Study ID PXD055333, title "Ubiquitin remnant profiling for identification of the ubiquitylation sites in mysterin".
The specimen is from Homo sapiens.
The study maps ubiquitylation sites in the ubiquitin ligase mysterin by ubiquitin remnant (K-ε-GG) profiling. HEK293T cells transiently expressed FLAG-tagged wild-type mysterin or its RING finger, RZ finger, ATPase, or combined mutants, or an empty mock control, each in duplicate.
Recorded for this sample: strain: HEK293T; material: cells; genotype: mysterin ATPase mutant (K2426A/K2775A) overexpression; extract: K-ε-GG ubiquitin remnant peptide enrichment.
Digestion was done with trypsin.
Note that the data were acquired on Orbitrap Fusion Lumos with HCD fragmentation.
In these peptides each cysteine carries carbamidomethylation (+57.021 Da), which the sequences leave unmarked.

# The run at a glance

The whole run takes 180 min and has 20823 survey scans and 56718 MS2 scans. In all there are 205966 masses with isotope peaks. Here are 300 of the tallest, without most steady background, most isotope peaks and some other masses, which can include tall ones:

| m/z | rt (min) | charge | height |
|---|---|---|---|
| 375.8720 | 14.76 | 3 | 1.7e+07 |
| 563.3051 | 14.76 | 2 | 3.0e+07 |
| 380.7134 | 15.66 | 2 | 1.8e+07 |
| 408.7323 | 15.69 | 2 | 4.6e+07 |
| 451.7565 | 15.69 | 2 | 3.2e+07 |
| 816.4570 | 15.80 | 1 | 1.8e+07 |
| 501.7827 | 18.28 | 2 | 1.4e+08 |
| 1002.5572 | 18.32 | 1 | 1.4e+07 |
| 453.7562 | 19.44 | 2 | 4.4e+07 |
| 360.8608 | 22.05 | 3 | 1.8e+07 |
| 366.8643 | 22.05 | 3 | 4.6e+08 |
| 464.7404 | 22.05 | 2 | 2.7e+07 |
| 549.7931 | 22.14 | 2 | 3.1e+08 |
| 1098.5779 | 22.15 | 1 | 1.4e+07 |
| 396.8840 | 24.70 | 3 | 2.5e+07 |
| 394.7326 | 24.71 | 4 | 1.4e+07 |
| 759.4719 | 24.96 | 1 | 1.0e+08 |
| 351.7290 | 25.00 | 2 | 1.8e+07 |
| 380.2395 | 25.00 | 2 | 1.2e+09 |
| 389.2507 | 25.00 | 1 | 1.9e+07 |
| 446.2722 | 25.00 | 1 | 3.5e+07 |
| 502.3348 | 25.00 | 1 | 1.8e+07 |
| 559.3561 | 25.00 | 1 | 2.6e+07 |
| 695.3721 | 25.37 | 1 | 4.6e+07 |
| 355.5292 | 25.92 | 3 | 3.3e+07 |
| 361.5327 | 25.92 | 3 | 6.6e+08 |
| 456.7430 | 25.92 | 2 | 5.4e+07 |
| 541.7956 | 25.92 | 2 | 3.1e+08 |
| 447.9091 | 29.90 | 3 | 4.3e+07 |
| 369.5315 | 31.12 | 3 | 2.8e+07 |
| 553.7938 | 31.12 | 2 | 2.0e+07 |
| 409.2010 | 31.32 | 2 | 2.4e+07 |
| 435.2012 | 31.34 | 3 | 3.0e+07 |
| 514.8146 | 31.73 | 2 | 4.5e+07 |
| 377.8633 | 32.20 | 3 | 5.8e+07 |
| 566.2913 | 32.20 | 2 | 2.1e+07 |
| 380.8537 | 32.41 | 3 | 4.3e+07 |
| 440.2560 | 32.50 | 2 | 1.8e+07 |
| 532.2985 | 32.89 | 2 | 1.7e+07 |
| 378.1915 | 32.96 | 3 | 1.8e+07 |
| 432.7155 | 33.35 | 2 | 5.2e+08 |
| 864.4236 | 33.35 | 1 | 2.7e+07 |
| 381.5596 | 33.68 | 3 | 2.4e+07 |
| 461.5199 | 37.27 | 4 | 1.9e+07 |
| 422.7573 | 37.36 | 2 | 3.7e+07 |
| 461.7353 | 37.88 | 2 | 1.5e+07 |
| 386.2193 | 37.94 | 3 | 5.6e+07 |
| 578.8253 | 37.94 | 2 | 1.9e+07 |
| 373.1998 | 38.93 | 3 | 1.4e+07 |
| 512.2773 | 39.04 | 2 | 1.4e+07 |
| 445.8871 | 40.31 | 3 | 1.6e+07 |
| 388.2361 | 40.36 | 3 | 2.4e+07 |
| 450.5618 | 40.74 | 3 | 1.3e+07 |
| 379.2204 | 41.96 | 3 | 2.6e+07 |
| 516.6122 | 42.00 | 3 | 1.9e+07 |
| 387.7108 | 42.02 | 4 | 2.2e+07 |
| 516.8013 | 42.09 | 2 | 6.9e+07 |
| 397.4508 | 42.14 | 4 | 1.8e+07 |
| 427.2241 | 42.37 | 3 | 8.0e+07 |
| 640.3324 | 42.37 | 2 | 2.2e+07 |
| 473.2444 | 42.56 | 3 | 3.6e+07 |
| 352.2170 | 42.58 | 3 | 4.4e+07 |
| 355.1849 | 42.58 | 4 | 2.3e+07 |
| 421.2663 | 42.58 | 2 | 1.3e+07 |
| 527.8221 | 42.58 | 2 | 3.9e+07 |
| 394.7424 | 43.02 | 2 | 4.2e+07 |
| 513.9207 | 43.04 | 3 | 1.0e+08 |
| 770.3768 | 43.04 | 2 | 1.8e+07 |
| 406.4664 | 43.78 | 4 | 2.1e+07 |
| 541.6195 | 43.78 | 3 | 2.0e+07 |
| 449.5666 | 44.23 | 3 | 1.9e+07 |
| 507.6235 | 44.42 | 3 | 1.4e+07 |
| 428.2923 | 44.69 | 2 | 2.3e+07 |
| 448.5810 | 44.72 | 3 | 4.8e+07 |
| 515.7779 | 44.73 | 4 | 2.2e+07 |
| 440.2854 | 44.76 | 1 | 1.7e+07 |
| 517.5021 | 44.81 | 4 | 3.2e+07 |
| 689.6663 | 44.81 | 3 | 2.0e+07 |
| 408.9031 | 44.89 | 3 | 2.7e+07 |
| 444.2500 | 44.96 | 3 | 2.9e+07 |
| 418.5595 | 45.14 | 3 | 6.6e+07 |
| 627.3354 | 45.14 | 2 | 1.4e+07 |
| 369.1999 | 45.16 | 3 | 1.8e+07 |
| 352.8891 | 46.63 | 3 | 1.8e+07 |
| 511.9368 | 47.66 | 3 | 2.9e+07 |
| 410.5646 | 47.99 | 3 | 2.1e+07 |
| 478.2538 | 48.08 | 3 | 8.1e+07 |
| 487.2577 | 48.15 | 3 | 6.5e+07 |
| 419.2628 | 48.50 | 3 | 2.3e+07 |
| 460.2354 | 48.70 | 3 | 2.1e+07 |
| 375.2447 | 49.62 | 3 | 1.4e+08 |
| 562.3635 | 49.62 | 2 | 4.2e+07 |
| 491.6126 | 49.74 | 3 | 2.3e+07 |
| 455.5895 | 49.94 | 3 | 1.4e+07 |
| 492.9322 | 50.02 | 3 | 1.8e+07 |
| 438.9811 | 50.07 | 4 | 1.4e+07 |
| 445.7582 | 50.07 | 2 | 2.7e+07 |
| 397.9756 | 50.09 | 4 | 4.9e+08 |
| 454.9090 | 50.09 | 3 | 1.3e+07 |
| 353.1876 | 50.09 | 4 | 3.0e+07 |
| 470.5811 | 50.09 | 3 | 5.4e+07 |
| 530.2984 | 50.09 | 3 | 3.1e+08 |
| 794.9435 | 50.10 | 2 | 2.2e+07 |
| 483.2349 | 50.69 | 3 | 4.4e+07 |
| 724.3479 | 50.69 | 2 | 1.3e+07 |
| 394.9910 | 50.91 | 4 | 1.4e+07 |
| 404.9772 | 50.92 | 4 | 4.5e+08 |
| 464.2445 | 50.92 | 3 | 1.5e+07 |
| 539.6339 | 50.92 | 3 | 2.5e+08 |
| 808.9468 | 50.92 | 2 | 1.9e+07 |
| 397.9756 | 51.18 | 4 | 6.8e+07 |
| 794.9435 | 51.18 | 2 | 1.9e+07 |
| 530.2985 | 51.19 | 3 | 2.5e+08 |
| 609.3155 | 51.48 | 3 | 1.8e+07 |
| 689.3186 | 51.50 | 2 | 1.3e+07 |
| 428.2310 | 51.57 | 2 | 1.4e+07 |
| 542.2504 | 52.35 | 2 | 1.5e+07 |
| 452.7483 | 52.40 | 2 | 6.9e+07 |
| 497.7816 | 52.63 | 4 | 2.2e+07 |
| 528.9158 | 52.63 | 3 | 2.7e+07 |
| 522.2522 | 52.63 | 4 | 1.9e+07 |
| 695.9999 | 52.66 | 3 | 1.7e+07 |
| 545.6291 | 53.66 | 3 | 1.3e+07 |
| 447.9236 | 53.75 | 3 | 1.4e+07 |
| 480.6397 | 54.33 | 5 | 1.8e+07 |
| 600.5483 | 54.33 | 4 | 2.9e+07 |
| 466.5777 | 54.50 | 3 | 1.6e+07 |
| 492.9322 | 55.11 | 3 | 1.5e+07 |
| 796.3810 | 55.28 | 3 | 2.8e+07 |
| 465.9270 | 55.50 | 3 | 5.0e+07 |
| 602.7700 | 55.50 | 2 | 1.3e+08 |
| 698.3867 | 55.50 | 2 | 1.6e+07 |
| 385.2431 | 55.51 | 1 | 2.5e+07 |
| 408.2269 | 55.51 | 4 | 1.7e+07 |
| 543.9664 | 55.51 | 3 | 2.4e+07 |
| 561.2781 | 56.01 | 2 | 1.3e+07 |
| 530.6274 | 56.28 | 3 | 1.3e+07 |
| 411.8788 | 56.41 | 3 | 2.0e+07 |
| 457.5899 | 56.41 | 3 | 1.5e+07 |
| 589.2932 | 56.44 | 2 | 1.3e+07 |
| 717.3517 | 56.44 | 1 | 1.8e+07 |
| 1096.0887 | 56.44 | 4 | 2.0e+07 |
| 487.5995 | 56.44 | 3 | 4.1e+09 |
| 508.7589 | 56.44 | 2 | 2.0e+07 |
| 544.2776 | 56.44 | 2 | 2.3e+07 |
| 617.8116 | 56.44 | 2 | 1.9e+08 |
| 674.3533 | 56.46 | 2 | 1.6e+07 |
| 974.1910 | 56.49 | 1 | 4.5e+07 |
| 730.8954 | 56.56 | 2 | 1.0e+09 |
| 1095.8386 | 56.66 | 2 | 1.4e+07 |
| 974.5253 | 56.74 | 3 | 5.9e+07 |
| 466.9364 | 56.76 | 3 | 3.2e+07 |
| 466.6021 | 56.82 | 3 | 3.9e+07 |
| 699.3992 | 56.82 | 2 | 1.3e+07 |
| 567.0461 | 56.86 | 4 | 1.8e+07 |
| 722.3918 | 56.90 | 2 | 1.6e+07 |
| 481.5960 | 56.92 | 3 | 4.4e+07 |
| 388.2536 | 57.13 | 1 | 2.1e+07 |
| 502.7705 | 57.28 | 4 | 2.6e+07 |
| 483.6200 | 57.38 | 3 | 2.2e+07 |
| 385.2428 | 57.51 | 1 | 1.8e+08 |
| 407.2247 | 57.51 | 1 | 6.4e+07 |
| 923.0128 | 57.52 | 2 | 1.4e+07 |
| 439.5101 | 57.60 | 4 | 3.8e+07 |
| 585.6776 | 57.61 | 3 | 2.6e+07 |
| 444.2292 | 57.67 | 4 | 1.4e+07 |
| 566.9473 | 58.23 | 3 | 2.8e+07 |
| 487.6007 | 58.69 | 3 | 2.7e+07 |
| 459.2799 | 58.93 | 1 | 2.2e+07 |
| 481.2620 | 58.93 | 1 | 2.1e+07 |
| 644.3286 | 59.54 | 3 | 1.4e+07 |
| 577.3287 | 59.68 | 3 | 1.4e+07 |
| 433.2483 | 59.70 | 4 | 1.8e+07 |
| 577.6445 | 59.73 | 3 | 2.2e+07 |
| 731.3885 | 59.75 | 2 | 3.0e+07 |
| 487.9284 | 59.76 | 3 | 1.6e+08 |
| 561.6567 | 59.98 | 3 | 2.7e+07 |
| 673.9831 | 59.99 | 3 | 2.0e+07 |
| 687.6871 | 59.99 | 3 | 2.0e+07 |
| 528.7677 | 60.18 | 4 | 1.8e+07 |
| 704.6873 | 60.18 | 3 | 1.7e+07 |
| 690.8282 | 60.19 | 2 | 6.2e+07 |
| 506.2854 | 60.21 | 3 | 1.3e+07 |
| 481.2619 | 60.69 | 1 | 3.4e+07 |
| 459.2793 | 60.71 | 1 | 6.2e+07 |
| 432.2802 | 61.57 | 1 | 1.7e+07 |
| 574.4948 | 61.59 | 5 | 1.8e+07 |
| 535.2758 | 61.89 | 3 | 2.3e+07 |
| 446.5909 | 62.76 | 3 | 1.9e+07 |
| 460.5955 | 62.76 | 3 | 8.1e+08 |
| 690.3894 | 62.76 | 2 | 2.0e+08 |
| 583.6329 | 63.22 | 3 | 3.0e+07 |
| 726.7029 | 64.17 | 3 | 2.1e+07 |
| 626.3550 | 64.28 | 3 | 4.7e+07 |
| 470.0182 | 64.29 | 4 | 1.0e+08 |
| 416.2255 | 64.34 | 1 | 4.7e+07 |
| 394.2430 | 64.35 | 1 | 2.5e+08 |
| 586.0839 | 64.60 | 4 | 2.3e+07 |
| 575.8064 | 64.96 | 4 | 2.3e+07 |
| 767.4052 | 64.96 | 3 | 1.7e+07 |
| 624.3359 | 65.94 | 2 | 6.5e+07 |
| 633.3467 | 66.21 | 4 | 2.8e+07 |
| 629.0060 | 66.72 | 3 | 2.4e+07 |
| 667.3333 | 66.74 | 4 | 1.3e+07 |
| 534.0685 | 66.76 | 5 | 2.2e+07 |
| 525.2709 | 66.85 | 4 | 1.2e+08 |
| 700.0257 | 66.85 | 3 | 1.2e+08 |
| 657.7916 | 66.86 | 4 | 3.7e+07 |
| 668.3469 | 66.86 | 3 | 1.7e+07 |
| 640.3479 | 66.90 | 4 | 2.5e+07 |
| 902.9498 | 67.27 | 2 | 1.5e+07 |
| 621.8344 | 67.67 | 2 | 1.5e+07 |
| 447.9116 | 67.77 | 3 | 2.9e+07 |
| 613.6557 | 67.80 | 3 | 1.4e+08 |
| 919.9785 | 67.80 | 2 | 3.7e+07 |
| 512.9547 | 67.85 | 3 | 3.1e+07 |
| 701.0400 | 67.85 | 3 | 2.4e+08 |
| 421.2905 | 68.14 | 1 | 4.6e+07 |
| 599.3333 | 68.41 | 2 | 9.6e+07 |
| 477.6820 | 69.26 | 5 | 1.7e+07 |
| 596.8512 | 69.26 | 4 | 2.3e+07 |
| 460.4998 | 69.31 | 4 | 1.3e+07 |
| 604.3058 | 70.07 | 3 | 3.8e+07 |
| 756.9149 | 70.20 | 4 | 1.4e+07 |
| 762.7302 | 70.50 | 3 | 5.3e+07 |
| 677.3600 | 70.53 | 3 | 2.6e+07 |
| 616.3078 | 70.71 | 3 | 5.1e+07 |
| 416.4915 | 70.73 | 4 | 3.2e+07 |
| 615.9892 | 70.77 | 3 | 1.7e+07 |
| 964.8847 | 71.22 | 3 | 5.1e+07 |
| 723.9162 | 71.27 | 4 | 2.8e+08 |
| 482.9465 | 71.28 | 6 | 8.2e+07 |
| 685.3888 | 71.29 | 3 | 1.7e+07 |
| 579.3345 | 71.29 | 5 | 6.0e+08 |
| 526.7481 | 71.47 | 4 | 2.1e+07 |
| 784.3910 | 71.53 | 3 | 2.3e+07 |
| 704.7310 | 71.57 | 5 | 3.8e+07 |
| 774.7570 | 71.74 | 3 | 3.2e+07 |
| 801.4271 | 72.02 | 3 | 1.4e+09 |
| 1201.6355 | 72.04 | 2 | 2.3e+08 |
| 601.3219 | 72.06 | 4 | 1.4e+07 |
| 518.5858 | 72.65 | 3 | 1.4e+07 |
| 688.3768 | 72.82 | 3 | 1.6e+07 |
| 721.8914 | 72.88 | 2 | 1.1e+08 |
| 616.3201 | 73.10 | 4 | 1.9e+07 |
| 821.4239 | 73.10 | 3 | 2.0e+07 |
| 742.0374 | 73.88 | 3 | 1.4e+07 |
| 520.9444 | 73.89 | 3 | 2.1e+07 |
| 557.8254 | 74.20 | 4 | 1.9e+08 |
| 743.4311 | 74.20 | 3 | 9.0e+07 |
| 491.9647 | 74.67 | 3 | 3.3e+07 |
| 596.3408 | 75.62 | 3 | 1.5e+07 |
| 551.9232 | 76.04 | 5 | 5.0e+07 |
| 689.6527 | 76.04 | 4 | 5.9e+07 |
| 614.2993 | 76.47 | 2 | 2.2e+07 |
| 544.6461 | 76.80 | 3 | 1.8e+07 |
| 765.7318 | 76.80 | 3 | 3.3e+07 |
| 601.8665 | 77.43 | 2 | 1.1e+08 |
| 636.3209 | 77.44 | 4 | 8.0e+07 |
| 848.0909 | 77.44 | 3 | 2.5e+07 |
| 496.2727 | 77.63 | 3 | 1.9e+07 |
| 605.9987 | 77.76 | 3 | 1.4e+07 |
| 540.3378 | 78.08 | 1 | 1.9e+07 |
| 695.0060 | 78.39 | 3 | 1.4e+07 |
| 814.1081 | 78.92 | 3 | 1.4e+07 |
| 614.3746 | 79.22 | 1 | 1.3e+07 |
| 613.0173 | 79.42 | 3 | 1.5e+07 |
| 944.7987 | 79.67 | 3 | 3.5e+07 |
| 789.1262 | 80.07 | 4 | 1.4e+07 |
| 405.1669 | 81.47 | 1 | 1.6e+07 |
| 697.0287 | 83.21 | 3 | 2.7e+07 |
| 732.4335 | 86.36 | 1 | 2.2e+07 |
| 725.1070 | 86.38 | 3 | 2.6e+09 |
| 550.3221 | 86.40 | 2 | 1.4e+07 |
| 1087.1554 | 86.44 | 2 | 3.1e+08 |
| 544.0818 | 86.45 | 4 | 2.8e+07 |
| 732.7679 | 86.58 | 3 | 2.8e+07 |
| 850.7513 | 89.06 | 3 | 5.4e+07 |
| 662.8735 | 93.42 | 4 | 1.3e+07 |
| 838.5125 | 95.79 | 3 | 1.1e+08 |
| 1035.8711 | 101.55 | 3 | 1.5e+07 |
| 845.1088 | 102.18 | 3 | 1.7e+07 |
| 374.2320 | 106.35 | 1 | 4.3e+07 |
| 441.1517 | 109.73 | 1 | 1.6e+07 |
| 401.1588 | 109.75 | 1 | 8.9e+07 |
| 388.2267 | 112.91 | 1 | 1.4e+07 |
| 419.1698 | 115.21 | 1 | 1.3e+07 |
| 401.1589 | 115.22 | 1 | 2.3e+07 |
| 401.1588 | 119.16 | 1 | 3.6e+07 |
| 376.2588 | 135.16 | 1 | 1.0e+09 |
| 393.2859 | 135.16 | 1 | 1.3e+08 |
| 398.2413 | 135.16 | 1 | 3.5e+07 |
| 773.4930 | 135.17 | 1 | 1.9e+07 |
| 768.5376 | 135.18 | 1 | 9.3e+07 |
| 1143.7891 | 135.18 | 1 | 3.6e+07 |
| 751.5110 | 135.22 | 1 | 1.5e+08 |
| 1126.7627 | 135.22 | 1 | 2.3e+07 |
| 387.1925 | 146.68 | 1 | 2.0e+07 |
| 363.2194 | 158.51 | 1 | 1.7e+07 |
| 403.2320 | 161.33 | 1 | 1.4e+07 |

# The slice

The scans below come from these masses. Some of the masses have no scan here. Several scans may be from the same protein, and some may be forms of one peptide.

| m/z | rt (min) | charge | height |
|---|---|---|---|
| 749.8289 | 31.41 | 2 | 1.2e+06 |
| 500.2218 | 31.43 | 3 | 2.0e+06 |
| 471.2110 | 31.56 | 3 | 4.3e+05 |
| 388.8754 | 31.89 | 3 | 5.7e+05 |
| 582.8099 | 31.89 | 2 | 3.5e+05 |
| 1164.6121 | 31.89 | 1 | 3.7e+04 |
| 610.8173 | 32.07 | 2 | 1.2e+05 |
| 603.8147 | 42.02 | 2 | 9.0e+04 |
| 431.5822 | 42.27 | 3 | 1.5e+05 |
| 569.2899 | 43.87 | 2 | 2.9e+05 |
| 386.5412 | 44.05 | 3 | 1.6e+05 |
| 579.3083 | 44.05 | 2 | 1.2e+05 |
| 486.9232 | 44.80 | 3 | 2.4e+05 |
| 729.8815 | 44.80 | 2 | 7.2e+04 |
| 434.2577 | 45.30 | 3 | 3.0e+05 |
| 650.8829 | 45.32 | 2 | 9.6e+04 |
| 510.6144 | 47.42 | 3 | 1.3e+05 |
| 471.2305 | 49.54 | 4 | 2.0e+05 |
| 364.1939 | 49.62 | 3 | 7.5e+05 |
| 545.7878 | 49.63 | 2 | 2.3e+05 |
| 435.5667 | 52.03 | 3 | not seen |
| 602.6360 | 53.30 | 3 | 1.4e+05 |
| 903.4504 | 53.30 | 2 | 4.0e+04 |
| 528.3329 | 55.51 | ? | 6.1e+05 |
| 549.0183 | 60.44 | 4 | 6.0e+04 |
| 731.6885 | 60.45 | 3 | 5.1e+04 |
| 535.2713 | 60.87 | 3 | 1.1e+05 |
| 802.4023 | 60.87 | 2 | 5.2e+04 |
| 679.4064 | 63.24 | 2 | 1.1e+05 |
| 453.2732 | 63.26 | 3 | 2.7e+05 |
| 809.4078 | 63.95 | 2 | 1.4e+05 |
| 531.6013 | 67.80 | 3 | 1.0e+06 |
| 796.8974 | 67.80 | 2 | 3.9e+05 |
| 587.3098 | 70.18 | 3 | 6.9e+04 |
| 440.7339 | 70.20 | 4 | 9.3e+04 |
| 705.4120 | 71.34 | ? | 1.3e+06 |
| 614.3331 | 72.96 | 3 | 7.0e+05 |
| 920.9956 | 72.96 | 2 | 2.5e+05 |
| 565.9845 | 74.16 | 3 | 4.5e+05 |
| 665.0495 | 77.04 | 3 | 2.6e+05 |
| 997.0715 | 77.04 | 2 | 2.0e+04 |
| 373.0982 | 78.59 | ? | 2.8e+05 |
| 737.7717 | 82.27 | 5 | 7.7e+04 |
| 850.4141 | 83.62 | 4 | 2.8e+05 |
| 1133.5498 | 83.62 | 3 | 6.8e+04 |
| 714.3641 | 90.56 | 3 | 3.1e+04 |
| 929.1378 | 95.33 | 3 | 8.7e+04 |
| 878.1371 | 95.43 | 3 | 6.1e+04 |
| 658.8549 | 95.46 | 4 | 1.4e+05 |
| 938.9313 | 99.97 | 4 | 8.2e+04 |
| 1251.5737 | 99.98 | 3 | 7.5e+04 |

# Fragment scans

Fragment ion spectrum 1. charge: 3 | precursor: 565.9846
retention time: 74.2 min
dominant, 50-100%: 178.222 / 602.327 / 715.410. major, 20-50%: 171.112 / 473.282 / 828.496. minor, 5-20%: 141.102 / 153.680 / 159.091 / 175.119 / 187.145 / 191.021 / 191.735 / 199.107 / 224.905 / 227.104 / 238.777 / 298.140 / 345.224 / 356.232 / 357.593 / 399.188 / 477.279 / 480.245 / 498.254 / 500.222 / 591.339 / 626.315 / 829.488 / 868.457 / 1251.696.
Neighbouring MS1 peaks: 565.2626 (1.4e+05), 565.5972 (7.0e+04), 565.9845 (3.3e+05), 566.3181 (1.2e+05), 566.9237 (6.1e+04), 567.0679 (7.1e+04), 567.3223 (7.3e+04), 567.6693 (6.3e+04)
Assignments: y1 at 175.119, y3 at 345.224, y4 at 473.282, y5 at 602.327, y6 at 715.410, y7 at 828.496, b2 at 199.107, b4 at 399.188, b5 at 498.254, b6 at 626.315, b7 at 868.457, y9-NH3++ at 591.339, b5-H2O at 480.245, a2 at 171.112, int. PE at 227.104, int. PEA at 298.140, int. K[GG]L at 356.232
Interpretation: TPEAVQK[GG]LLEQGLR
Estimated probability: 0.99

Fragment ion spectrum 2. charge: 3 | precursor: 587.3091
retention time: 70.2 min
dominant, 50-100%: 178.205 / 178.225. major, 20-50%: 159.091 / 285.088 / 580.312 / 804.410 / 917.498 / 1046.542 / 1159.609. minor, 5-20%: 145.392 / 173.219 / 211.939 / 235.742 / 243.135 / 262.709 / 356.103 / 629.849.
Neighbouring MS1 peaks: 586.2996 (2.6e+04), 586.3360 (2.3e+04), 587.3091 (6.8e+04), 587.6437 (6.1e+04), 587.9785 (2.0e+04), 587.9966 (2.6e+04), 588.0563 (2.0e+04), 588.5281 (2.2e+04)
Assignments: y5 at 804.410, y6 at 917.498, y7 at 1046.542, y8 at 1159.609, y8++ at 580.312, y9++ at 629.849, immonium W at 159.091
Interpretation: WDVTVLELSYHK[GG]R
Estimated probability: 0.90

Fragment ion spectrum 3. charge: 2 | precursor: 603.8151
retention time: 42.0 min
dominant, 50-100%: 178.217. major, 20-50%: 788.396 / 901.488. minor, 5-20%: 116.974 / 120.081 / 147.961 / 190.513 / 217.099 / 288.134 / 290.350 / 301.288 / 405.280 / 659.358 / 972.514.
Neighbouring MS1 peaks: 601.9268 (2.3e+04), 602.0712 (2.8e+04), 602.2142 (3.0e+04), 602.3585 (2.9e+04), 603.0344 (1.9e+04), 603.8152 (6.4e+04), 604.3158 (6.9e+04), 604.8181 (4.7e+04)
Assignments: y6 at 659.358, y7 at 788.396, y8 at 901.488, y9 at 972.514, b2-H2O at 217.099, b3-H2O at 288.134, immonium F at 120.081
Interpretation: FSALEK[GG]AGGGR
Estimated probability: 0.90

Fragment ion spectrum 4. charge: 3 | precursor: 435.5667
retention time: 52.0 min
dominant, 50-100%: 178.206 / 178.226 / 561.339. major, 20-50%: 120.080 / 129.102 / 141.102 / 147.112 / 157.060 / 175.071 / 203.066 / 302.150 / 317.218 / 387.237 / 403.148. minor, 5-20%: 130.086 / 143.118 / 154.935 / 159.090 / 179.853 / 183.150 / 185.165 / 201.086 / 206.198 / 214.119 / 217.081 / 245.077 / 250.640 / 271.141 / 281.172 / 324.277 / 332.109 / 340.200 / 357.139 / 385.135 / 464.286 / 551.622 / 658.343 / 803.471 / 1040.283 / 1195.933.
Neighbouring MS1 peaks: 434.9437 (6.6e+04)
Assignments: y1 at 147.112, y3 at 317.218, y4 at 464.286, y5 at 561.339, y5++ at 281.172, y6 at 803.471, b2 at 203.066, b3 at 332.109, b4 at 403.148, y1-H2O at 129.102, y1-NH3 at 130.086, b4-H2O at 385.135, a2 at 175.071, int. EA at 201.086, int. DE-CO at 217.081, int. DE at 245.077, int. PFG at 302.150, int. K[GG]P at 340.200, immonium F at 120.080
Interpretation: SDEAVK[GG]PFGLK
Estimated probability: 0.99

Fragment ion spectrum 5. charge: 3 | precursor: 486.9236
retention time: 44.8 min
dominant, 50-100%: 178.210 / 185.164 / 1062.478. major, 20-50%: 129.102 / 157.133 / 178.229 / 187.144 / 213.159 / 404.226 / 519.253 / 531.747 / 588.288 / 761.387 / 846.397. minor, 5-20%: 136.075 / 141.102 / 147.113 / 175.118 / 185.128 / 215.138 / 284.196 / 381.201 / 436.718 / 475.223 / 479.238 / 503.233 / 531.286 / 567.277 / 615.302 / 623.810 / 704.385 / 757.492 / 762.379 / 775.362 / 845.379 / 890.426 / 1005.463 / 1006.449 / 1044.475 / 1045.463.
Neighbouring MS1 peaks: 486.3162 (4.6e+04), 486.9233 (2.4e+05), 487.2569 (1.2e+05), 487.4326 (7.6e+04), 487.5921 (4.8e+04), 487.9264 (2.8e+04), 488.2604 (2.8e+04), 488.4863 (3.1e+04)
Assignments: y1 at 175.118, y3 at 404.226, y4 at 519.253, y5 at 761.387, y5++ at 381.201, y6 at 890.426, y7 at 1005.463, y7++ at 503.233, y8 at 1062.478, y8++ at 531.747, y9++ at 588.288, y10++ at 623.810, b2 at 213.159, b3 at 284.196, y6-H2O++ at 436.718, y8-H2O at 1044.475, y8-NH3 at 1045.463, y10-NH3++ at 615.302, a2 at 185.164, int. LA-CO at 157.133, int. LA at 185.128
Interpretation: VLAIGDEK[GG]DQTR
Estimated probability: 0.99

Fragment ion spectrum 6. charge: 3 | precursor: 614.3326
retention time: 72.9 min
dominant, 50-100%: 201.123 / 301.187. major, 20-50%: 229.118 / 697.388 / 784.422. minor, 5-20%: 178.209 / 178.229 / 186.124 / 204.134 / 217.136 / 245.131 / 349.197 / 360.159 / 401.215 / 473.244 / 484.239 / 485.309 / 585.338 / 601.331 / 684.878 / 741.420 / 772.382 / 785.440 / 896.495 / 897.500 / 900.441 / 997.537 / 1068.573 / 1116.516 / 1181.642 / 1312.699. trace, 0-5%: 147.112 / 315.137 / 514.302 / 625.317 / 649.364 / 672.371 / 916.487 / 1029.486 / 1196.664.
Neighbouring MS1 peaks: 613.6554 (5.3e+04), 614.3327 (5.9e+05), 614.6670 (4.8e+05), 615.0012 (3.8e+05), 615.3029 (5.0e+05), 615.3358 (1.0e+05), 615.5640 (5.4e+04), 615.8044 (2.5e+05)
Assignments: y1 at 147.112, y2 at 204.134, y3 at 301.187, y5 at 485.309, y7 at 697.388, y7++ at 349.197, y8 at 784.422, y9 at 897.500, y11 at 1196.664, y12++ at 649.364, y13++ at 684.878, y14++ at 741.420, b2 at 229.118, b3 at 360.159, b4 at 473.244, y2-H2O at 186.124, a2 at 201.123, int. IM-CO at 217.136, int. IM at 245.131, int. TGK[GG] at 401.215, int. TGK[GG]L at 514.302
Interpretation: DIMLATGK[GG]LSPDAIPGK
Estimated probability: 0.99

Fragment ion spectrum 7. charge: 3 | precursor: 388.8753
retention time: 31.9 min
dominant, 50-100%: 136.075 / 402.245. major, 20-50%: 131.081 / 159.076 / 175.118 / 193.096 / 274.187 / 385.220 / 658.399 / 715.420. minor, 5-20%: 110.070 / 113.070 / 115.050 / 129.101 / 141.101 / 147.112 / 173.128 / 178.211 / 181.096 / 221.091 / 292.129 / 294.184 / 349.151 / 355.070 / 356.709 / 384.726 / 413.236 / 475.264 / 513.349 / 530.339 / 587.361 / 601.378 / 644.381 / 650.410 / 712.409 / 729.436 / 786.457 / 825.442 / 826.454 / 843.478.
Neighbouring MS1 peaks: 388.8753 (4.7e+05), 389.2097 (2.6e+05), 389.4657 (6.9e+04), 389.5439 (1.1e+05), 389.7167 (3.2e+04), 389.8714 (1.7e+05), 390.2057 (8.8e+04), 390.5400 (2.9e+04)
Assignments: y1 at 175.118, y2 at 274.187, y3 at 402.245, y4 at 644.381, y5 at 715.420, y6 at 843.478, b2 at 159.076, y3-NH3 at 385.220, y6-NH3 at 826.454, a2 at 131.081, int. GY-CO at 193.096, int. GY at 221.091, int. YQ at 292.129, int. GYQ at 349.151, immonium Y at 136.075
Interpretation: TGYQAK[GG]QVR
Estimated probability: 0.99

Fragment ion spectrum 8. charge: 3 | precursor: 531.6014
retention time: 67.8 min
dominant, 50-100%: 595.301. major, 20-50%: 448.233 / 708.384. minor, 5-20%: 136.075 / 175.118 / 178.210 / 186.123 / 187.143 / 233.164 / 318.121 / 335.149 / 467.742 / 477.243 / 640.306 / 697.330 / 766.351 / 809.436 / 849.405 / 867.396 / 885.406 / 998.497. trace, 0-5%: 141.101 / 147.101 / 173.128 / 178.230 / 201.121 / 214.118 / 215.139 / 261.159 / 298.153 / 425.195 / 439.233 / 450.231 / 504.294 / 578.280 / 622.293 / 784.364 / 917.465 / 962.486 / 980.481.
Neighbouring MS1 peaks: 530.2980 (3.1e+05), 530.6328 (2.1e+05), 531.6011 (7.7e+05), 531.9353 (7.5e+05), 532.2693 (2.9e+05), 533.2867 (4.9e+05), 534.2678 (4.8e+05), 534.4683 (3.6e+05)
Assignments: y1 at 175.118, y2 at 335.149, y3 at 448.233, y4 at 595.301, y4++ at 298.153, y5 at 708.384, y6 at 809.436, b3 at 477.243, b4 at 640.306, b5 at 697.330, b6 at 784.364, b7 at 885.406, b8 at 998.497, y2-NH3 at 318.121, y4-NH3 at 578.280, b4-H2O at 622.293, b6-H2O at 766.351, b7-H2O at 867.396, b8-H2O at 980.481, int. TL-CO at 187.143, int. TL at 215.139, int. LF-CO at 233.164, int. LF at 261.159, immonium Y at 136.075
Interpretation: K[GG]SFYGSTLFLCR
Estimated probability: 0.99

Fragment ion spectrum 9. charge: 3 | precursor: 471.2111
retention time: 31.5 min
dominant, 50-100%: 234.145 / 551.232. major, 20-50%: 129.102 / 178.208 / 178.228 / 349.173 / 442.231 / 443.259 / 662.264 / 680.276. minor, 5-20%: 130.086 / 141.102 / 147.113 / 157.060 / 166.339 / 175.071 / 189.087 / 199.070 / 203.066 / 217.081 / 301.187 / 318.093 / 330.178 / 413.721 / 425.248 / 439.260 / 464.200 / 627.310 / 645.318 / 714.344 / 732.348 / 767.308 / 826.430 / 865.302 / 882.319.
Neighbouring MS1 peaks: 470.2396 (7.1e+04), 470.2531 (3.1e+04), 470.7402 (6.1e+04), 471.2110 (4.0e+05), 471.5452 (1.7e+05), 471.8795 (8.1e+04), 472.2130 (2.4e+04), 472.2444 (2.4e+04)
Assignments: y1 at 147.113, y2 at 234.145, y3 at 349.173, y4 at 464.200, y5 at 551.232, y6 at 680.276, y7 at 767.308, y8 at 882.319, b2 at 330.178, b3 at 443.259, b5 at 645.318, b6 at 732.348, y1-H2O at 129.102, y1-NH3 at 130.086, y6-H2O at 662.264, y8-NH3 at 865.302, b3-H2O at 425.248, b5-H2O at 627.310, b6-H2O at 714.344, int. SD-CO at 175.071, int. SE-CO at 189.087, int. SE-H2O at 199.070, int. SD at 203.066, int. SE at 217.081, int. SDD at 318.093
Interpretation: K[GG]SLSDSESDDSK
Estimated probability: 0.99

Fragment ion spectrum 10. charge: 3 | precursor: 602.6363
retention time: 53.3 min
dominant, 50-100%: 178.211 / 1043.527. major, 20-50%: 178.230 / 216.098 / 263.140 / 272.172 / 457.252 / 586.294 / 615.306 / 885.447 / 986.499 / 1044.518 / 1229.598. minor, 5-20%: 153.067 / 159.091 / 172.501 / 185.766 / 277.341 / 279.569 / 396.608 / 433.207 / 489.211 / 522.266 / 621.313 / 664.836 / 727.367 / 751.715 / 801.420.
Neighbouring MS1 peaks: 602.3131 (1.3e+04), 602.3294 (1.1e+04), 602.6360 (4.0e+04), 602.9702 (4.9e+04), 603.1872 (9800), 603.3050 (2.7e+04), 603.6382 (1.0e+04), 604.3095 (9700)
Assignments: y2 at 272.172, y4 at 457.252, y5 at 586.294, y7 at 885.447, y8 at 986.499, y9 at 1043.527, y9++ at 522.266, y10 at 1229.598, y10++ at 615.306, y11++ at 664.836, b2 at 216.098, int. YV at 263.140, immonium W at 159.091
Interpretation: TNYVVWGTGK[GG]EGQPR
Estimated probability: 0.99

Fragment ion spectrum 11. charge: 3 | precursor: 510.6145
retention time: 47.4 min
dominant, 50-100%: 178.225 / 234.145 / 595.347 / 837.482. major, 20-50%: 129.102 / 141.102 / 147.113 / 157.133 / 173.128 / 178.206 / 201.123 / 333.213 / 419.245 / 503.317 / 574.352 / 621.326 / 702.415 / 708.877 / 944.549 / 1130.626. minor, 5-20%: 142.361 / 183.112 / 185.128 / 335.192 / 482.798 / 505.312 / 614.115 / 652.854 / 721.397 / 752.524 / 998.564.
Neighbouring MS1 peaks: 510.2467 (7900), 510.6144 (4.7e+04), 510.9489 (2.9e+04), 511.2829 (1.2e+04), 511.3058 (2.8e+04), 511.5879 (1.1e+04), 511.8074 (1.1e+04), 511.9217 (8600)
Assignments: y1 at 147.113, y2 at 234.145, y3 at 333.213, y5 at 503.317, y6 at 574.352, y7 at 702.415, y8 at 944.549, y10 at 1130.626, y13++ at 708.877, b2 at 201.123, y1-H2O at 129.102, y9-NH3 at 998.564, y11-NH3++ at 621.326, b2-H2O at 183.112, a2 at 173.128
Interpretation: ISAQDAK[GG]QAGLVSK
Estimated probability: 0.99

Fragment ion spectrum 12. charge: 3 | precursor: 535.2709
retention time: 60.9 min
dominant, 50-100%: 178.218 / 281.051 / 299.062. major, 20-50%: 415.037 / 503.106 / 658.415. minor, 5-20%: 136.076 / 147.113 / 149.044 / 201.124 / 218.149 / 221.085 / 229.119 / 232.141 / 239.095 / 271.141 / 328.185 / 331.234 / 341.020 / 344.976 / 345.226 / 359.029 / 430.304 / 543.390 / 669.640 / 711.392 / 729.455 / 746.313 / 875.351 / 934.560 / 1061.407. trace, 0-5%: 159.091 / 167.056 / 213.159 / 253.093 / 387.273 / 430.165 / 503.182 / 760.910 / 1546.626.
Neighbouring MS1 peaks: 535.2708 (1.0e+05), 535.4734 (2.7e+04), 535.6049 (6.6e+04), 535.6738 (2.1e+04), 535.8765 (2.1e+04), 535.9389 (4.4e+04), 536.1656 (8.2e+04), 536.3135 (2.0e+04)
Assignments: y1 at 147.113, y2 at 218.149, y3 at 331.234, y4 at 430.304, y5 at 543.390, y6 at 658.415, y7 at 729.455, b5 at 746.313, b6 at 875.351, b8 at 1061.407, y2-NH3 at 201.124, int. DLV at 328.185, immonium W at 159.091
Interpretation: WK[GG]DSDEADLVLAK
Estimated probability: 0.99

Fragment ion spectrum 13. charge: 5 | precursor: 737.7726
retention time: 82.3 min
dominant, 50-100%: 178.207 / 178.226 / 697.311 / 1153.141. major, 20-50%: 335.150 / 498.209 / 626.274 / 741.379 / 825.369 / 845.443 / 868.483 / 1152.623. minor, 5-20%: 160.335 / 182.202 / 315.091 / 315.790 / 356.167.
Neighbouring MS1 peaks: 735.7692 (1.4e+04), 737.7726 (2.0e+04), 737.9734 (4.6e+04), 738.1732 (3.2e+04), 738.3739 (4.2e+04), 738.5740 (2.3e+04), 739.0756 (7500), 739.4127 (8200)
Assignments: y2 at 335.150, y3 at 498.209, y4 at 626.274, y5 at 697.311, y6 at 825.369, b19++ at 1152.623
Interpretation: KTSEVDLAK[GG]PLVKFIQQTYPSGGEEQAQYCR
Estimated probability: 0.25
Runners-up: KTSEVDLAKPLVK[GG]FIQQTYPSGGEEQAQYCR (prob. 0.25); K[GG]TSEVDLAKPLVKFIQQTYPSGGEEQAQYCR (prob. 0.10)
The peaks do not settle the modification site.

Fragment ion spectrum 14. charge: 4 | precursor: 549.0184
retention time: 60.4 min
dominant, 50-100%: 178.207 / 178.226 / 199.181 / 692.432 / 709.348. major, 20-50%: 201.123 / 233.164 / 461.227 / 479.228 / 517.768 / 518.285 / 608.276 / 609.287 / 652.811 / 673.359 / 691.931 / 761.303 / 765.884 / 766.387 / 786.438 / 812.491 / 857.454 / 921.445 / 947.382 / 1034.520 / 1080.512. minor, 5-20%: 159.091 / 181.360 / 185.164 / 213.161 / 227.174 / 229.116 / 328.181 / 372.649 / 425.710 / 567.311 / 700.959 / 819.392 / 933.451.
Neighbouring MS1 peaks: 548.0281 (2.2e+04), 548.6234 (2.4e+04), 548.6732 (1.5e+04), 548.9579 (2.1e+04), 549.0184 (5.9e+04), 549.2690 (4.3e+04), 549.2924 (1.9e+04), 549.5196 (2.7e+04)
Assignments: y4 at 479.228, y5 at 608.276, y6++ at 425.710, y7 at 921.445, y7++ at 461.227, y8 at 1034.520, y8++ at 517.768, y9++ at 567.311, b6 at 761.303, b8 at 947.382, y7-CH4SO at 857.454, b6-NH3++ at 372.649, immonium W at 159.091
Interpretation: WKDSDEADLVLAK[GG]EANM[Oxidation]K
Estimated probability: 0.90

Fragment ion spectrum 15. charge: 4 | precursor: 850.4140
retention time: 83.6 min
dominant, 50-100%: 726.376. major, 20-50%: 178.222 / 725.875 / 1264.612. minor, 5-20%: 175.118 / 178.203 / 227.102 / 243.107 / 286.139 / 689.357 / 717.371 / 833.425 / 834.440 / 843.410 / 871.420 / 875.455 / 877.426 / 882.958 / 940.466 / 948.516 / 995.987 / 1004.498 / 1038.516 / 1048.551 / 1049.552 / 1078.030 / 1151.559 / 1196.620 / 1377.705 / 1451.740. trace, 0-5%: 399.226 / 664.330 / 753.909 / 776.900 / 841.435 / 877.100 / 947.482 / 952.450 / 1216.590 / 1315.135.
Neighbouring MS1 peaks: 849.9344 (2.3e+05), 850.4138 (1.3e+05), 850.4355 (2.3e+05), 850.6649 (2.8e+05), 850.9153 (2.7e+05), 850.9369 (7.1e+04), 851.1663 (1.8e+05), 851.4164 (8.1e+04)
Assignments: y1 at 175.118, y8 at 875.455, y9 at 1038.516, y11 at 1377.705, y11++ at 689.357, y13++ at 833.425, y14++ at 882.958, y15++ at 940.466, y16++ at 1004.498, y17++ at 1078.030, y18++ at 1151.559, y20++ at 1264.612, y20+++ at 843.410, y21++ at 1315.135, y21+++ at 877.100, b3 at 286.139, b4 at 399.226, b8 at 871.420, y16-NH3++ at 995.987, int. PE at 227.102, int. NQ at 243.107
Interpretation: DGLLENQTPEFFQDVCKPK[GG]YSGTLNLDR
Estimated probability: 0.98

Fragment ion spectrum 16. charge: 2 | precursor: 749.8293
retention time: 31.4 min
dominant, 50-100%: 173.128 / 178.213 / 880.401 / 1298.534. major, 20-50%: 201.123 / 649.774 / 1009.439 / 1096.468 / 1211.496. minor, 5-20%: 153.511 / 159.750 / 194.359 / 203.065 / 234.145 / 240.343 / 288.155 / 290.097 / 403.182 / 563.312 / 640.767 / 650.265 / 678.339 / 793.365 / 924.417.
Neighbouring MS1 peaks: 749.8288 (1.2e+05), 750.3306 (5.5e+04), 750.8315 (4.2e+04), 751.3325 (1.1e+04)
Assignments: y2 at 234.145, y4 at 563.312, y5 at 678.339, y6 at 793.365, y7 at 880.401, y8 at 1009.439, y9 at 1096.468, y10 at 1211.496, y11 at 1298.534, y11++ at 649.774, b2 at 201.123, b3 at 288.155, b4 at 403.182, y11-H2O++ at 640.767, a2 at 173.128, int. SD at 203.065, int. SDS at 290.097
Interpretation: SLSDSESDDSK[GG]SK
Estimated probability: 0.95

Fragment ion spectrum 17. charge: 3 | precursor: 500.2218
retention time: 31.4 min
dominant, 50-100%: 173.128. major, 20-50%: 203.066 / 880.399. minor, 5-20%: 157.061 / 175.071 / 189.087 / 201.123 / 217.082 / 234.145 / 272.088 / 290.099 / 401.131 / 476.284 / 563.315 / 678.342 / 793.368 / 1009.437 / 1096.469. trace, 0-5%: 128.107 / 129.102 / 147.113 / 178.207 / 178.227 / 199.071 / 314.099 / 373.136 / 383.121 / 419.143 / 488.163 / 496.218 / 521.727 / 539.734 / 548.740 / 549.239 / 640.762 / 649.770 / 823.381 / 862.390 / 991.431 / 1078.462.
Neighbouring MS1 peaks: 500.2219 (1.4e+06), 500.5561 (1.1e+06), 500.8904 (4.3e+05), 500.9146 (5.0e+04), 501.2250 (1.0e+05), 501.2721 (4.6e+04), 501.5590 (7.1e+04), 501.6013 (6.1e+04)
Same neutral mass as scan 16, at another charge and at about the same time. Shared peaks include that scan's y2, y4, y5, y6, y7, y8, y9 and y11++.
Assignments: y1 at 147.113, y2 at 234.145, y3 at 476.284, y4 at 563.315, y5 at 678.342, y6 at 793.368, y7 at 880.399, y8 at 1009.437, y9 at 1096.469, y9++ at 548.740, y11++ at 649.770, b2 at 201.123, y1-H2O at 129.102, y7-H2O at 862.390, y8-H2O at 991.431, y8-H2O++ at 496.218, y9-H2O at 1078.462, y9-H2O++ at 539.734, y11-H2O++ at 640.762, a2 at 173.128, int. SD-CO at 175.071, int. SE-CO at 189.087, int. SE-H2O at 199.071, int. SD at 203.066, int. SE at 217.082, int. SDS-H2O at 272.088, int. SDS at 290.099, int. SDSE at 419.143, y9++ isotope at 549.239
Interpretation: SLSDSESDDSK[GG]SK
Estimated probability: 0.99

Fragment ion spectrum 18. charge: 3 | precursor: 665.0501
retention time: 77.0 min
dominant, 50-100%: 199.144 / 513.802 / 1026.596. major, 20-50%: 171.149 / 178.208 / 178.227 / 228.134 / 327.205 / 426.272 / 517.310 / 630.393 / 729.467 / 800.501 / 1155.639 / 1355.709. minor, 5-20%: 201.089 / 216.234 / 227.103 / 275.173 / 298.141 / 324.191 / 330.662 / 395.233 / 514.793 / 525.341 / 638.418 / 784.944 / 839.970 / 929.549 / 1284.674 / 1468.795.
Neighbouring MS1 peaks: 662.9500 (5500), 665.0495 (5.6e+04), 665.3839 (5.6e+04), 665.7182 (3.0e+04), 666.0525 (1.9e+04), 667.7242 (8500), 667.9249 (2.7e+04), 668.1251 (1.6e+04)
Assignments: y3 at 275.173, y4 at 517.310, y5 at 630.393, y6 at 729.467, y7 at 800.501, y8 at 929.549, y9 at 1026.596, y9++ at 513.802, y10 at 1155.639, y11 at 1284.674, y12 at 1355.709, y13 at 1468.795, b2 at 199.144, b4 at 426.272, b5 at 525.341, b6 at 638.418, a2 at 171.149, int. AE at 201.089, int. EP at 227.103, int. VQ at 228.134, int. PEA at 298.141, int. VVQ at 327.205
Interpretation: VVVQVLAEEPEAVLK[GG]GAK
Estimated probability: 0.99

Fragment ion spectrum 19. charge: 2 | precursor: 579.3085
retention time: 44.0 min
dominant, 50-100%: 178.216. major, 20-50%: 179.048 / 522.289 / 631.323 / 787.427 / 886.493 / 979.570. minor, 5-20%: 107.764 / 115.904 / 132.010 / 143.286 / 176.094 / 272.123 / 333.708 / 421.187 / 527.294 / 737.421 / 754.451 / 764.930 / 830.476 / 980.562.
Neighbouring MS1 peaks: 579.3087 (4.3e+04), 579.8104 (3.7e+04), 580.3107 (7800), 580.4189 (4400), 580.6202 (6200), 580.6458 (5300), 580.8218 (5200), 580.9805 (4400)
Assignments: y1 at 179.048, y2 at 421.187, y4 at 631.323, y5 at 787.427, y6 at 886.493, b3 at 272.123, b5 at 527.294, b7 at 737.421, b8 at 979.570
Interpretation: DGVVRPLK[GG]C
Estimated probability: 0.99

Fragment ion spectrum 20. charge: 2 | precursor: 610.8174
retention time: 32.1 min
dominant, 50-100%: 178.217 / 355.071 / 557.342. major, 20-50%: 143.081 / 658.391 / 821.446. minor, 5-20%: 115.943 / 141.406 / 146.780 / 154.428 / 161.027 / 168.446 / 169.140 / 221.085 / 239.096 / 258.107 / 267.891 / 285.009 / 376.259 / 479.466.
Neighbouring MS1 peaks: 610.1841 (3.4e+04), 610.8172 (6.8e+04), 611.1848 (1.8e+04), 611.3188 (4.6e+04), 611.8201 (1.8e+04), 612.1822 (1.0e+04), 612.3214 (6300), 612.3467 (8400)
Assignments: y4 at 557.342, y5 at 658.391, y6 at 821.446, b2 at 143.081
Interpretation: AAEQYTPK[GG]AK
Estimated probability: 0.80
Runners-up: AAEQYTPKAK[GG] (prob. 0.10)
The peaks do not settle the modification site.

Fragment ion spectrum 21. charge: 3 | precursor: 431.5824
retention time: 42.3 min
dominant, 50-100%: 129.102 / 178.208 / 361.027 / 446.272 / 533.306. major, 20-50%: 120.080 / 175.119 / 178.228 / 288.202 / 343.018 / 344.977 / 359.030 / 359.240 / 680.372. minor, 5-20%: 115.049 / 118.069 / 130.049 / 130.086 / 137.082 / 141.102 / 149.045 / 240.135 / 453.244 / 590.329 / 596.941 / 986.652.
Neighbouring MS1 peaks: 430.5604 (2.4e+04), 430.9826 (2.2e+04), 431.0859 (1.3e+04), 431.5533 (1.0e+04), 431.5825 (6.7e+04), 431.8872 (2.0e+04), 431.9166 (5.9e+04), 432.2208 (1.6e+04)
Assignments: y1 at 175.119, y2 at 288.202, y3 at 359.240, y4 at 446.272, y5 at 533.306, y6 at 680.372, y9++ at 590.329, immonium F at 120.080
Interpretation: LK[GG]EKFSSALR
Estimated probability: 0.50
Runners-up: LKEK[GG]FSSALR (prob. 0.45)
The peaks do not settle the modification site.

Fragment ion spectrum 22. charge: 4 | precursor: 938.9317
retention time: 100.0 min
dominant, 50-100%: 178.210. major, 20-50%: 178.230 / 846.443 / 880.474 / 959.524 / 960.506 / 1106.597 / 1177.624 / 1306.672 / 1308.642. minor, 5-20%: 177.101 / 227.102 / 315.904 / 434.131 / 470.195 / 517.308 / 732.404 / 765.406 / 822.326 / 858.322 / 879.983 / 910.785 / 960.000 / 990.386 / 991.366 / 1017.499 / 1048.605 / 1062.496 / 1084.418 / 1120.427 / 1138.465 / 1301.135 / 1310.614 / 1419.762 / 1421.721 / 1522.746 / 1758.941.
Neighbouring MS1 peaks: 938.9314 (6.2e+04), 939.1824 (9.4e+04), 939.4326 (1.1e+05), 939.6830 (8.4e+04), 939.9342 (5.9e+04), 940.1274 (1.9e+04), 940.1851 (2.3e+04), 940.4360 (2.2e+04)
Assignments: y4 at 517.308, y6 at 732.404, y7 at 846.443, y8 at 959.524, y9 at 1106.597, y10 at 1177.624, y11 at 1306.672, y12 at 1419.762, y15 at 1758.941, y15++ at 879.983, y16++ at 960.000, y17++ at 1017.499, y22++ at 1308.642, b8 at 822.326, b9-H2O at 990.386, b9-NH3 at 991.366, b10-NH3 at 1120.427, a2 at 177.101, int. EP at 227.102
Interpretation: GFTDADNTWEPEENLDCPELIEAFLNSQK[GG]AGK
Estimated probability: 0.85

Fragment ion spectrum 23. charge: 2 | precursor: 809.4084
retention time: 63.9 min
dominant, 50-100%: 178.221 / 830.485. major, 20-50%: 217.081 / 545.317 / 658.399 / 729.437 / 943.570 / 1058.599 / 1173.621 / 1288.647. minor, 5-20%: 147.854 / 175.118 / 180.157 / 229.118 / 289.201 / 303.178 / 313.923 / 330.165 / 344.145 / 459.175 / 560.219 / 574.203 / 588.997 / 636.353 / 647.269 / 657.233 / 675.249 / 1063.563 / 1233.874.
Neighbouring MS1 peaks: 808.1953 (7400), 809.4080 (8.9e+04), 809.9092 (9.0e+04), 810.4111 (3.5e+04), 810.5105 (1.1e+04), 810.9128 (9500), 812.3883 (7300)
Assignments: y1 at 175.118, y2 at 303.178, y3 at 545.317, y4 at 658.399, y5 at 729.437, y6 at 830.485, y7 at 943.570, y8 at 1058.599, y9 at 1173.621, y10 at 1288.647, b2 at 217.081, b3 at 330.165, b5 at 560.219, b6 at 675.249, b6-H2O at 657.233, int. DL at 229.118, int. DLD at 344.145, int. DLDD at 459.175
Interpretation: TDLDDDITALK[GG]QR
Estimated probability: 0.99

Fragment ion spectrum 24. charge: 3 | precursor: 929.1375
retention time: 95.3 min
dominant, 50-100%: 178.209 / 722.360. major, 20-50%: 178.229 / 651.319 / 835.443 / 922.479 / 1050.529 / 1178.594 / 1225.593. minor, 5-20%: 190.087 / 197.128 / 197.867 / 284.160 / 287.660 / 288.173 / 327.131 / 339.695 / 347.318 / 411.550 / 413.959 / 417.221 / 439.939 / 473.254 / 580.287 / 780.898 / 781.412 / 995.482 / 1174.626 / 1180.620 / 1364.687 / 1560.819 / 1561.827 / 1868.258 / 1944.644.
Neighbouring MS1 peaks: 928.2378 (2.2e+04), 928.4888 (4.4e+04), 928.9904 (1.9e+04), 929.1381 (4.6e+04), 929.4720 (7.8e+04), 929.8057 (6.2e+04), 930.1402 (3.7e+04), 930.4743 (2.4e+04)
Assignments: y3 at 417.221, y4 at 580.287, y5 at 651.319, y6 at 722.360, y7 at 835.443, y8 at 922.479, y9 at 1050.529, y10 at 1178.594, y12 at 1364.687, y14 at 1560.819, y14++ at 780.898, b7 at 995.482, b9 at 1225.593, int. VP at 197.128, int. PVS at 284.160, int. K[GG]MV at 473.254, y14 isotope at 1561.827
Interpretation: FTDLFEK[GG]MVPVSVQQSLAAYNQR
Estimated probability: 0.99

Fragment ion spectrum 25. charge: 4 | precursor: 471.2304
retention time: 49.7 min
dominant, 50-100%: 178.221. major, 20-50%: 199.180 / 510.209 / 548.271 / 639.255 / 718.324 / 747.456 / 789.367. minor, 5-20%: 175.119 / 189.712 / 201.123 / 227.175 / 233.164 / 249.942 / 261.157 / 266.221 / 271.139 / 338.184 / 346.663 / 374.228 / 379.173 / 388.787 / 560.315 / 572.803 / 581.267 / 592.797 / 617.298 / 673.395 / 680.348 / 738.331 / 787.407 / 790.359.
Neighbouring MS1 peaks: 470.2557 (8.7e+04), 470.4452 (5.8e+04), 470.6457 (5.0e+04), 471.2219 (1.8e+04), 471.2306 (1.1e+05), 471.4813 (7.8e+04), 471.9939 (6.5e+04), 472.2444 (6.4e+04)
Assignments: y1 at 175.119, y2 at 338.184, y4 at 581.267, y5 at 718.324, y6 at 789.367, y8++ at 572.803, b4 at 510.209, b5 at 639.255, b6 at 738.331
Interpretation: [Gln->pyro-Glu]-QFHNEVLK[GG]AHNEYR
Estimated probability: 0.99

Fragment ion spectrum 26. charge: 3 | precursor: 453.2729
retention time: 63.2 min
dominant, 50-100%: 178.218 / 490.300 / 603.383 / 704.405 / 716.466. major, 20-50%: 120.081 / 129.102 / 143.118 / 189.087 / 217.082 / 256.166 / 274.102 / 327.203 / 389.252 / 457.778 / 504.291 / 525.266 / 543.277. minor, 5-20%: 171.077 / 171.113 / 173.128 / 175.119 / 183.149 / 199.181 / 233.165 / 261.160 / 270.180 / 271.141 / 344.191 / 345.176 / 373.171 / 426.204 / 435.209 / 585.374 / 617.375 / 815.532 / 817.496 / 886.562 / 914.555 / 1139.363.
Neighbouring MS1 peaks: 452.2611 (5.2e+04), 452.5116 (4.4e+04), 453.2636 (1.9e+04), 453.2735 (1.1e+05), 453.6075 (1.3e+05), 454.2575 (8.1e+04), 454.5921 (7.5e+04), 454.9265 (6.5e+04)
Assignments: y2 at 389.252, y3 at 490.300, y4 at 603.383, y5 at 716.466, y6 at 815.532, y7 at 886.562, b2 at 217.082, b3 at 274.102, b4 at 373.171, b6 at 543.277, y1-H2O at 129.102, y4-H2O at 585.374, b6-H2O at 525.266, a2 at 189.087, a4 at 345.176, int. VA-CO at 143.118, int. VA at 171.113, int. GVV at 256.166, int. VVA at 270.180, int. GVVA at 327.203, int. TK[GG] at 344.191
Interpretation: SEGVVAVLLTK[GG]K
Estimated probability: 0.95

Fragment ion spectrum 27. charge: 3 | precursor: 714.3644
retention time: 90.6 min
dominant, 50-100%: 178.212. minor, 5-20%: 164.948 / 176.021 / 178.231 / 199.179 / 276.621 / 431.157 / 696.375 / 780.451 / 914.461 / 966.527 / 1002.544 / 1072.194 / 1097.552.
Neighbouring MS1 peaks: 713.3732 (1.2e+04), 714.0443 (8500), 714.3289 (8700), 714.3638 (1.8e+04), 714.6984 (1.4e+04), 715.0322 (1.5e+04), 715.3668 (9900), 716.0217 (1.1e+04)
Assignments: y6 at 966.527, y7 at 1097.552, a2 at 199.179
Interpretation: IIGATDSSGELMFLMK[GG]WK
Estimated probability: 0.55

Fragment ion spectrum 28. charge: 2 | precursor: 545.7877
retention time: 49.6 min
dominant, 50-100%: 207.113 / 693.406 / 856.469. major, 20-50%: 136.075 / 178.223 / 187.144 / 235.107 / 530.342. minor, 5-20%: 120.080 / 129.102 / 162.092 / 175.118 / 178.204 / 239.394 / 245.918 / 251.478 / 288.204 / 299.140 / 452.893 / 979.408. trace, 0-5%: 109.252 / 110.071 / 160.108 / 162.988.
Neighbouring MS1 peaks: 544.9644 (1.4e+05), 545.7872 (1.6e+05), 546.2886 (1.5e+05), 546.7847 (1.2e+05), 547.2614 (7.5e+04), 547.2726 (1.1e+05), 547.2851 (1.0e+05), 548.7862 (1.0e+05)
Assignments: y1 at 175.118, y2 at 288.204, y3 at 530.342, y4 at 693.406, y5 at 856.469, b2 at 235.107, a2 at 207.113, immonium F at 120.080, immonium Y at 136.075
Interpretation: SFYYK[GG]LR
Estimated probability: 0.99

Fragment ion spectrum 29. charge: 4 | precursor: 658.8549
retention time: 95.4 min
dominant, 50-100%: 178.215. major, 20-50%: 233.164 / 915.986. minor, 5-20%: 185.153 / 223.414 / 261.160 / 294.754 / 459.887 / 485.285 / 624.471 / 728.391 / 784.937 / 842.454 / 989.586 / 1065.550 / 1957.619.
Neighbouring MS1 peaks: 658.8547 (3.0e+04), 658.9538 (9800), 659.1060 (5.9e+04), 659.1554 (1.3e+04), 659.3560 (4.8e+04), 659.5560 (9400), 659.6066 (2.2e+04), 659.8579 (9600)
Assignments: y9 at 989.586, y13++ at 728.391, y14++ at 784.937, y15++ at 842.454, y16++ at 915.986, y18++ at 1065.550, b2 at 261.160, b4-H2O at 485.285, a2 at 233.164
Interpretation: FLEIGK[GG]FDLSQNHPLGMAIFLK
Estimated probability: 0.90

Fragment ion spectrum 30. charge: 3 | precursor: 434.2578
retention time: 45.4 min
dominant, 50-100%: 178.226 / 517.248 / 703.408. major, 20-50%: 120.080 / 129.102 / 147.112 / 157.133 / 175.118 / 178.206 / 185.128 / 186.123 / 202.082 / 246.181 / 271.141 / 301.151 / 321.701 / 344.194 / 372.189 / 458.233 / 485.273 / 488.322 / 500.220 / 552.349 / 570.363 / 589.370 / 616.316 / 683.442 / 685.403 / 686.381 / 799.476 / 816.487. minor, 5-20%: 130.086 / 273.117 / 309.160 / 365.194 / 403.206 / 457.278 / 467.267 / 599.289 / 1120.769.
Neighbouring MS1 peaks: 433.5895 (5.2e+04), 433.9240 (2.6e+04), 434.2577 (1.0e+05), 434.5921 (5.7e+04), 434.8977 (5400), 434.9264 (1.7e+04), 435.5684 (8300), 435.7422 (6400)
Assignments: y1 at 147.112, y2 at 246.181, y3 at 488.322, y4 at 589.370, y5 at 703.408, y6 at 816.487, b2 at 185.128, b5 at 485.273, y1-H2O at 129.102, y1-NH3 at 130.086, y5-H2O at 685.403, y5-NH3 at 686.381, y6-NH3 at 799.476, b5-H2O at 467.267, a2 at 157.133, a5 at 457.278, int. ASN at 273.117, int. SNV at 301.151, int. ASNV at 372.189, int. NTK[GG] at 458.233
Interpretation: IASNVLNTK[GG]VK
Estimated probability: 0.99

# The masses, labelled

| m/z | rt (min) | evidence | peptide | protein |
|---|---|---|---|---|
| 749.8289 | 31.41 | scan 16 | SLSDSESDDSK[GG]SK | CBX3 |
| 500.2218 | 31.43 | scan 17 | SLSDSESDDSK[GG]SK | CBX3 |
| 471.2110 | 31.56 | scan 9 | K[GG]SLSDSESDDSK | CBX3 |
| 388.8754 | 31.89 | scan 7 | TGYQAK[GG]QVR | FASN |
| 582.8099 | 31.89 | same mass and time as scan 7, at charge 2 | TGYQAK[GG]QVR | FASN |
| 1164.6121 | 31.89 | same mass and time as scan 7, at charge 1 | TGYQAK[GG]QVR | FASN |
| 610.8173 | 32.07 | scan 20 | AAEQYTPK[GG]AK (site uncertain) | FASN |
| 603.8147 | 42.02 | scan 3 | FSALEK[GG]AGGGR | GTF3C1 |
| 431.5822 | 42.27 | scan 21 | LK[GG]EKFSSALR (site uncertain) | GTF3C1 |
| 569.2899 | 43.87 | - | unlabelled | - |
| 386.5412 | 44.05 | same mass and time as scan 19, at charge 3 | DGVVRPLK[GG]C | FASN |
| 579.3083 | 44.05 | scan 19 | DGVVRPLK[GG]C | FASN |
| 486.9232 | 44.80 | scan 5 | VLAIGDEK[GG]DQTR | GTF3C1 |
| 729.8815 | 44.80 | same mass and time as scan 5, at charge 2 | VLAIGDEK[GG]DQTR | GTF3C1 |
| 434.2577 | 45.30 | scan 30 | IASNVLNTK[GG]VK | GTF3C1 |
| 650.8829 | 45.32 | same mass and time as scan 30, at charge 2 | IASNVLNTK[GG]VK | GTF3C1 |
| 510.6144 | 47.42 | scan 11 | ISAQDAK[GG]QAGLVSK | ECHS1 |
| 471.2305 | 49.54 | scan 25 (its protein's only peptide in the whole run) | [Gln->pyro-Glu]-QFHNEVLK[GG]AHNEYR | GLIPR2 (rests on one peptide) |
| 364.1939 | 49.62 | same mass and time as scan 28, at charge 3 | SFYYK[GG]LR | FASN |
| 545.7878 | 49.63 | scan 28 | SFYYK[GG]LR | FASN |
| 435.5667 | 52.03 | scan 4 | SDEAVK[GG]PFGLK | FASN |
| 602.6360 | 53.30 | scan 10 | TNYVVWGTGK[GG]EGQPR | CDC73 |
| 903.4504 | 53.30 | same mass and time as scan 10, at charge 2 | TNYVVWGTGK[GG]EGQPR | CDC73 |
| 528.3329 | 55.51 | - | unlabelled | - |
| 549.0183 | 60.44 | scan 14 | WKDSDEADLVLAK[GG]EANM[Oxidation]K | CBX3 |
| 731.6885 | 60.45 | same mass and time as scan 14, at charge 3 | WKDSDEADLVLAK[GG]EANM[Oxidation]K | CBX3 |
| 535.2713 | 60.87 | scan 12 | WK[GG]DSDEADLVLAK | CBX3 |
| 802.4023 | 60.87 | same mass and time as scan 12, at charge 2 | WK[GG]DSDEADLVLAK | CBX3 |
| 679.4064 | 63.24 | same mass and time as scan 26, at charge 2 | SEGVVAVLLTK[GG]K | FASN |
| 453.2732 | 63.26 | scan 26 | SEGVVAVLLTK[GG]K | FASN |
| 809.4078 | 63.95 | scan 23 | TDLDDDITALK[GG]QR | CDC73 |
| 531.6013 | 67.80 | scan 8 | K[GG]SFYGSTLFLCR | FASN |
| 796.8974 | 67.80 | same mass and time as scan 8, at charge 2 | K[GG]SFYGSTLFLCR | FASN |
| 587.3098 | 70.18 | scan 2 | WDVTVLELSYHK[GG]R | CDC73 |
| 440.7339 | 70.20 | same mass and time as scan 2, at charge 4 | WDVTVLELSYHK[GG]R | CDC73 |
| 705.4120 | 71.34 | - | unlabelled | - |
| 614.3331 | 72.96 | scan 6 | DIMLATGK[GG]LSPDAIPGK | FASN |
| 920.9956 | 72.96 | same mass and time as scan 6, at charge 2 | DIMLATGK[GG]LSPDAIPGK | FASN |
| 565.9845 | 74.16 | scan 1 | TPEAVQK[GG]LLEQGLR | FASN |
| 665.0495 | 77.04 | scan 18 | VVVQVLAEEPEAVLK[GG]GAK | FASN |
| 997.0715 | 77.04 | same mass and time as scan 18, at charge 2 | VVVQVLAEEPEAVLK[GG]GAK | FASN |
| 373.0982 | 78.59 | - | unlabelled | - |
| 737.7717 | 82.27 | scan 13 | KTSEVDLAK[GG]PLVKFIQQTYPSGGEEQAQYCR (only a guess) | PDCD6IP, if the peptide is right |
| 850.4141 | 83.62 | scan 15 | DGLLENQTPEFFQDVCKPK[GG]YSGTLNLDR | FASN |
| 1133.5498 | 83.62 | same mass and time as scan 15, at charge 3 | DGLLENQTPEFFQDVCKPK[GG]YSGTLNLDR | FASN |
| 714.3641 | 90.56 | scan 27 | IIGATDSSGELMFLMK[GG]WK (uncertain) | CBX3 (or a close relative), if the peptide is right |
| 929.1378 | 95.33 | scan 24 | FTDLFEK[GG]MVPVSVQQSLAAYNQR | PDCD6IP |
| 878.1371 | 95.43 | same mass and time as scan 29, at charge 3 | FLEIGK[GG]FDLSQNHPLGMAIFLK | FASN |
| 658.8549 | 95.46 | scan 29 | FLEIGK[GG]FDLSQNHPLGMAIFLK | FASN |
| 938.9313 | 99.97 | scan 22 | GFTDADNTWEPEENLDCPELIEAFLNSQK[GG]AGK | CBX3 |
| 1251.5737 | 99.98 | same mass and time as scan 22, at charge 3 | GFTDADNTWEPEENLDCPELIEAFLNSQK[GG]AGK | CBX3 |

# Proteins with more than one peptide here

- Scans 1, 4, 6, 7, 8, 15, 18, 19, 20, 26, 28 and 29: 12 peptides of Fatty acid synthase (FASN, P49327). These scans cover residues 225-236, 430-443, 523-533, 1393-1404, 1575-1591, 1766-1787, 1820-1828, 1852-1869, 1922-1930, 1977-2004 and 2422-2438 of its 2511 residues.
- Scans 2, 10 and 23: 3 peptides of Parafibromin (CDC73, Q6P1J9). These scans cover residues 38-52, 199-211 and 492-504 of its 531 residues.
- Scans 3, 5, 21 and 30: 4 peptides of General transcription factor 3C polypeptide 1 (GTF3C1, Q12789). These scans cover residues 1278-1288, 1374-1383, 1402-1413 and 1766-1776 of its 2109 residues.
- Scans 9, 12, 14, 16, 17 and 22: 5 peptides of Chromobox protein homolog 3 (CBX3, Q13185). These scans cover residues 53-84, 92-105 and 142-159 of its 183 residues. Scan 27 may belong here too.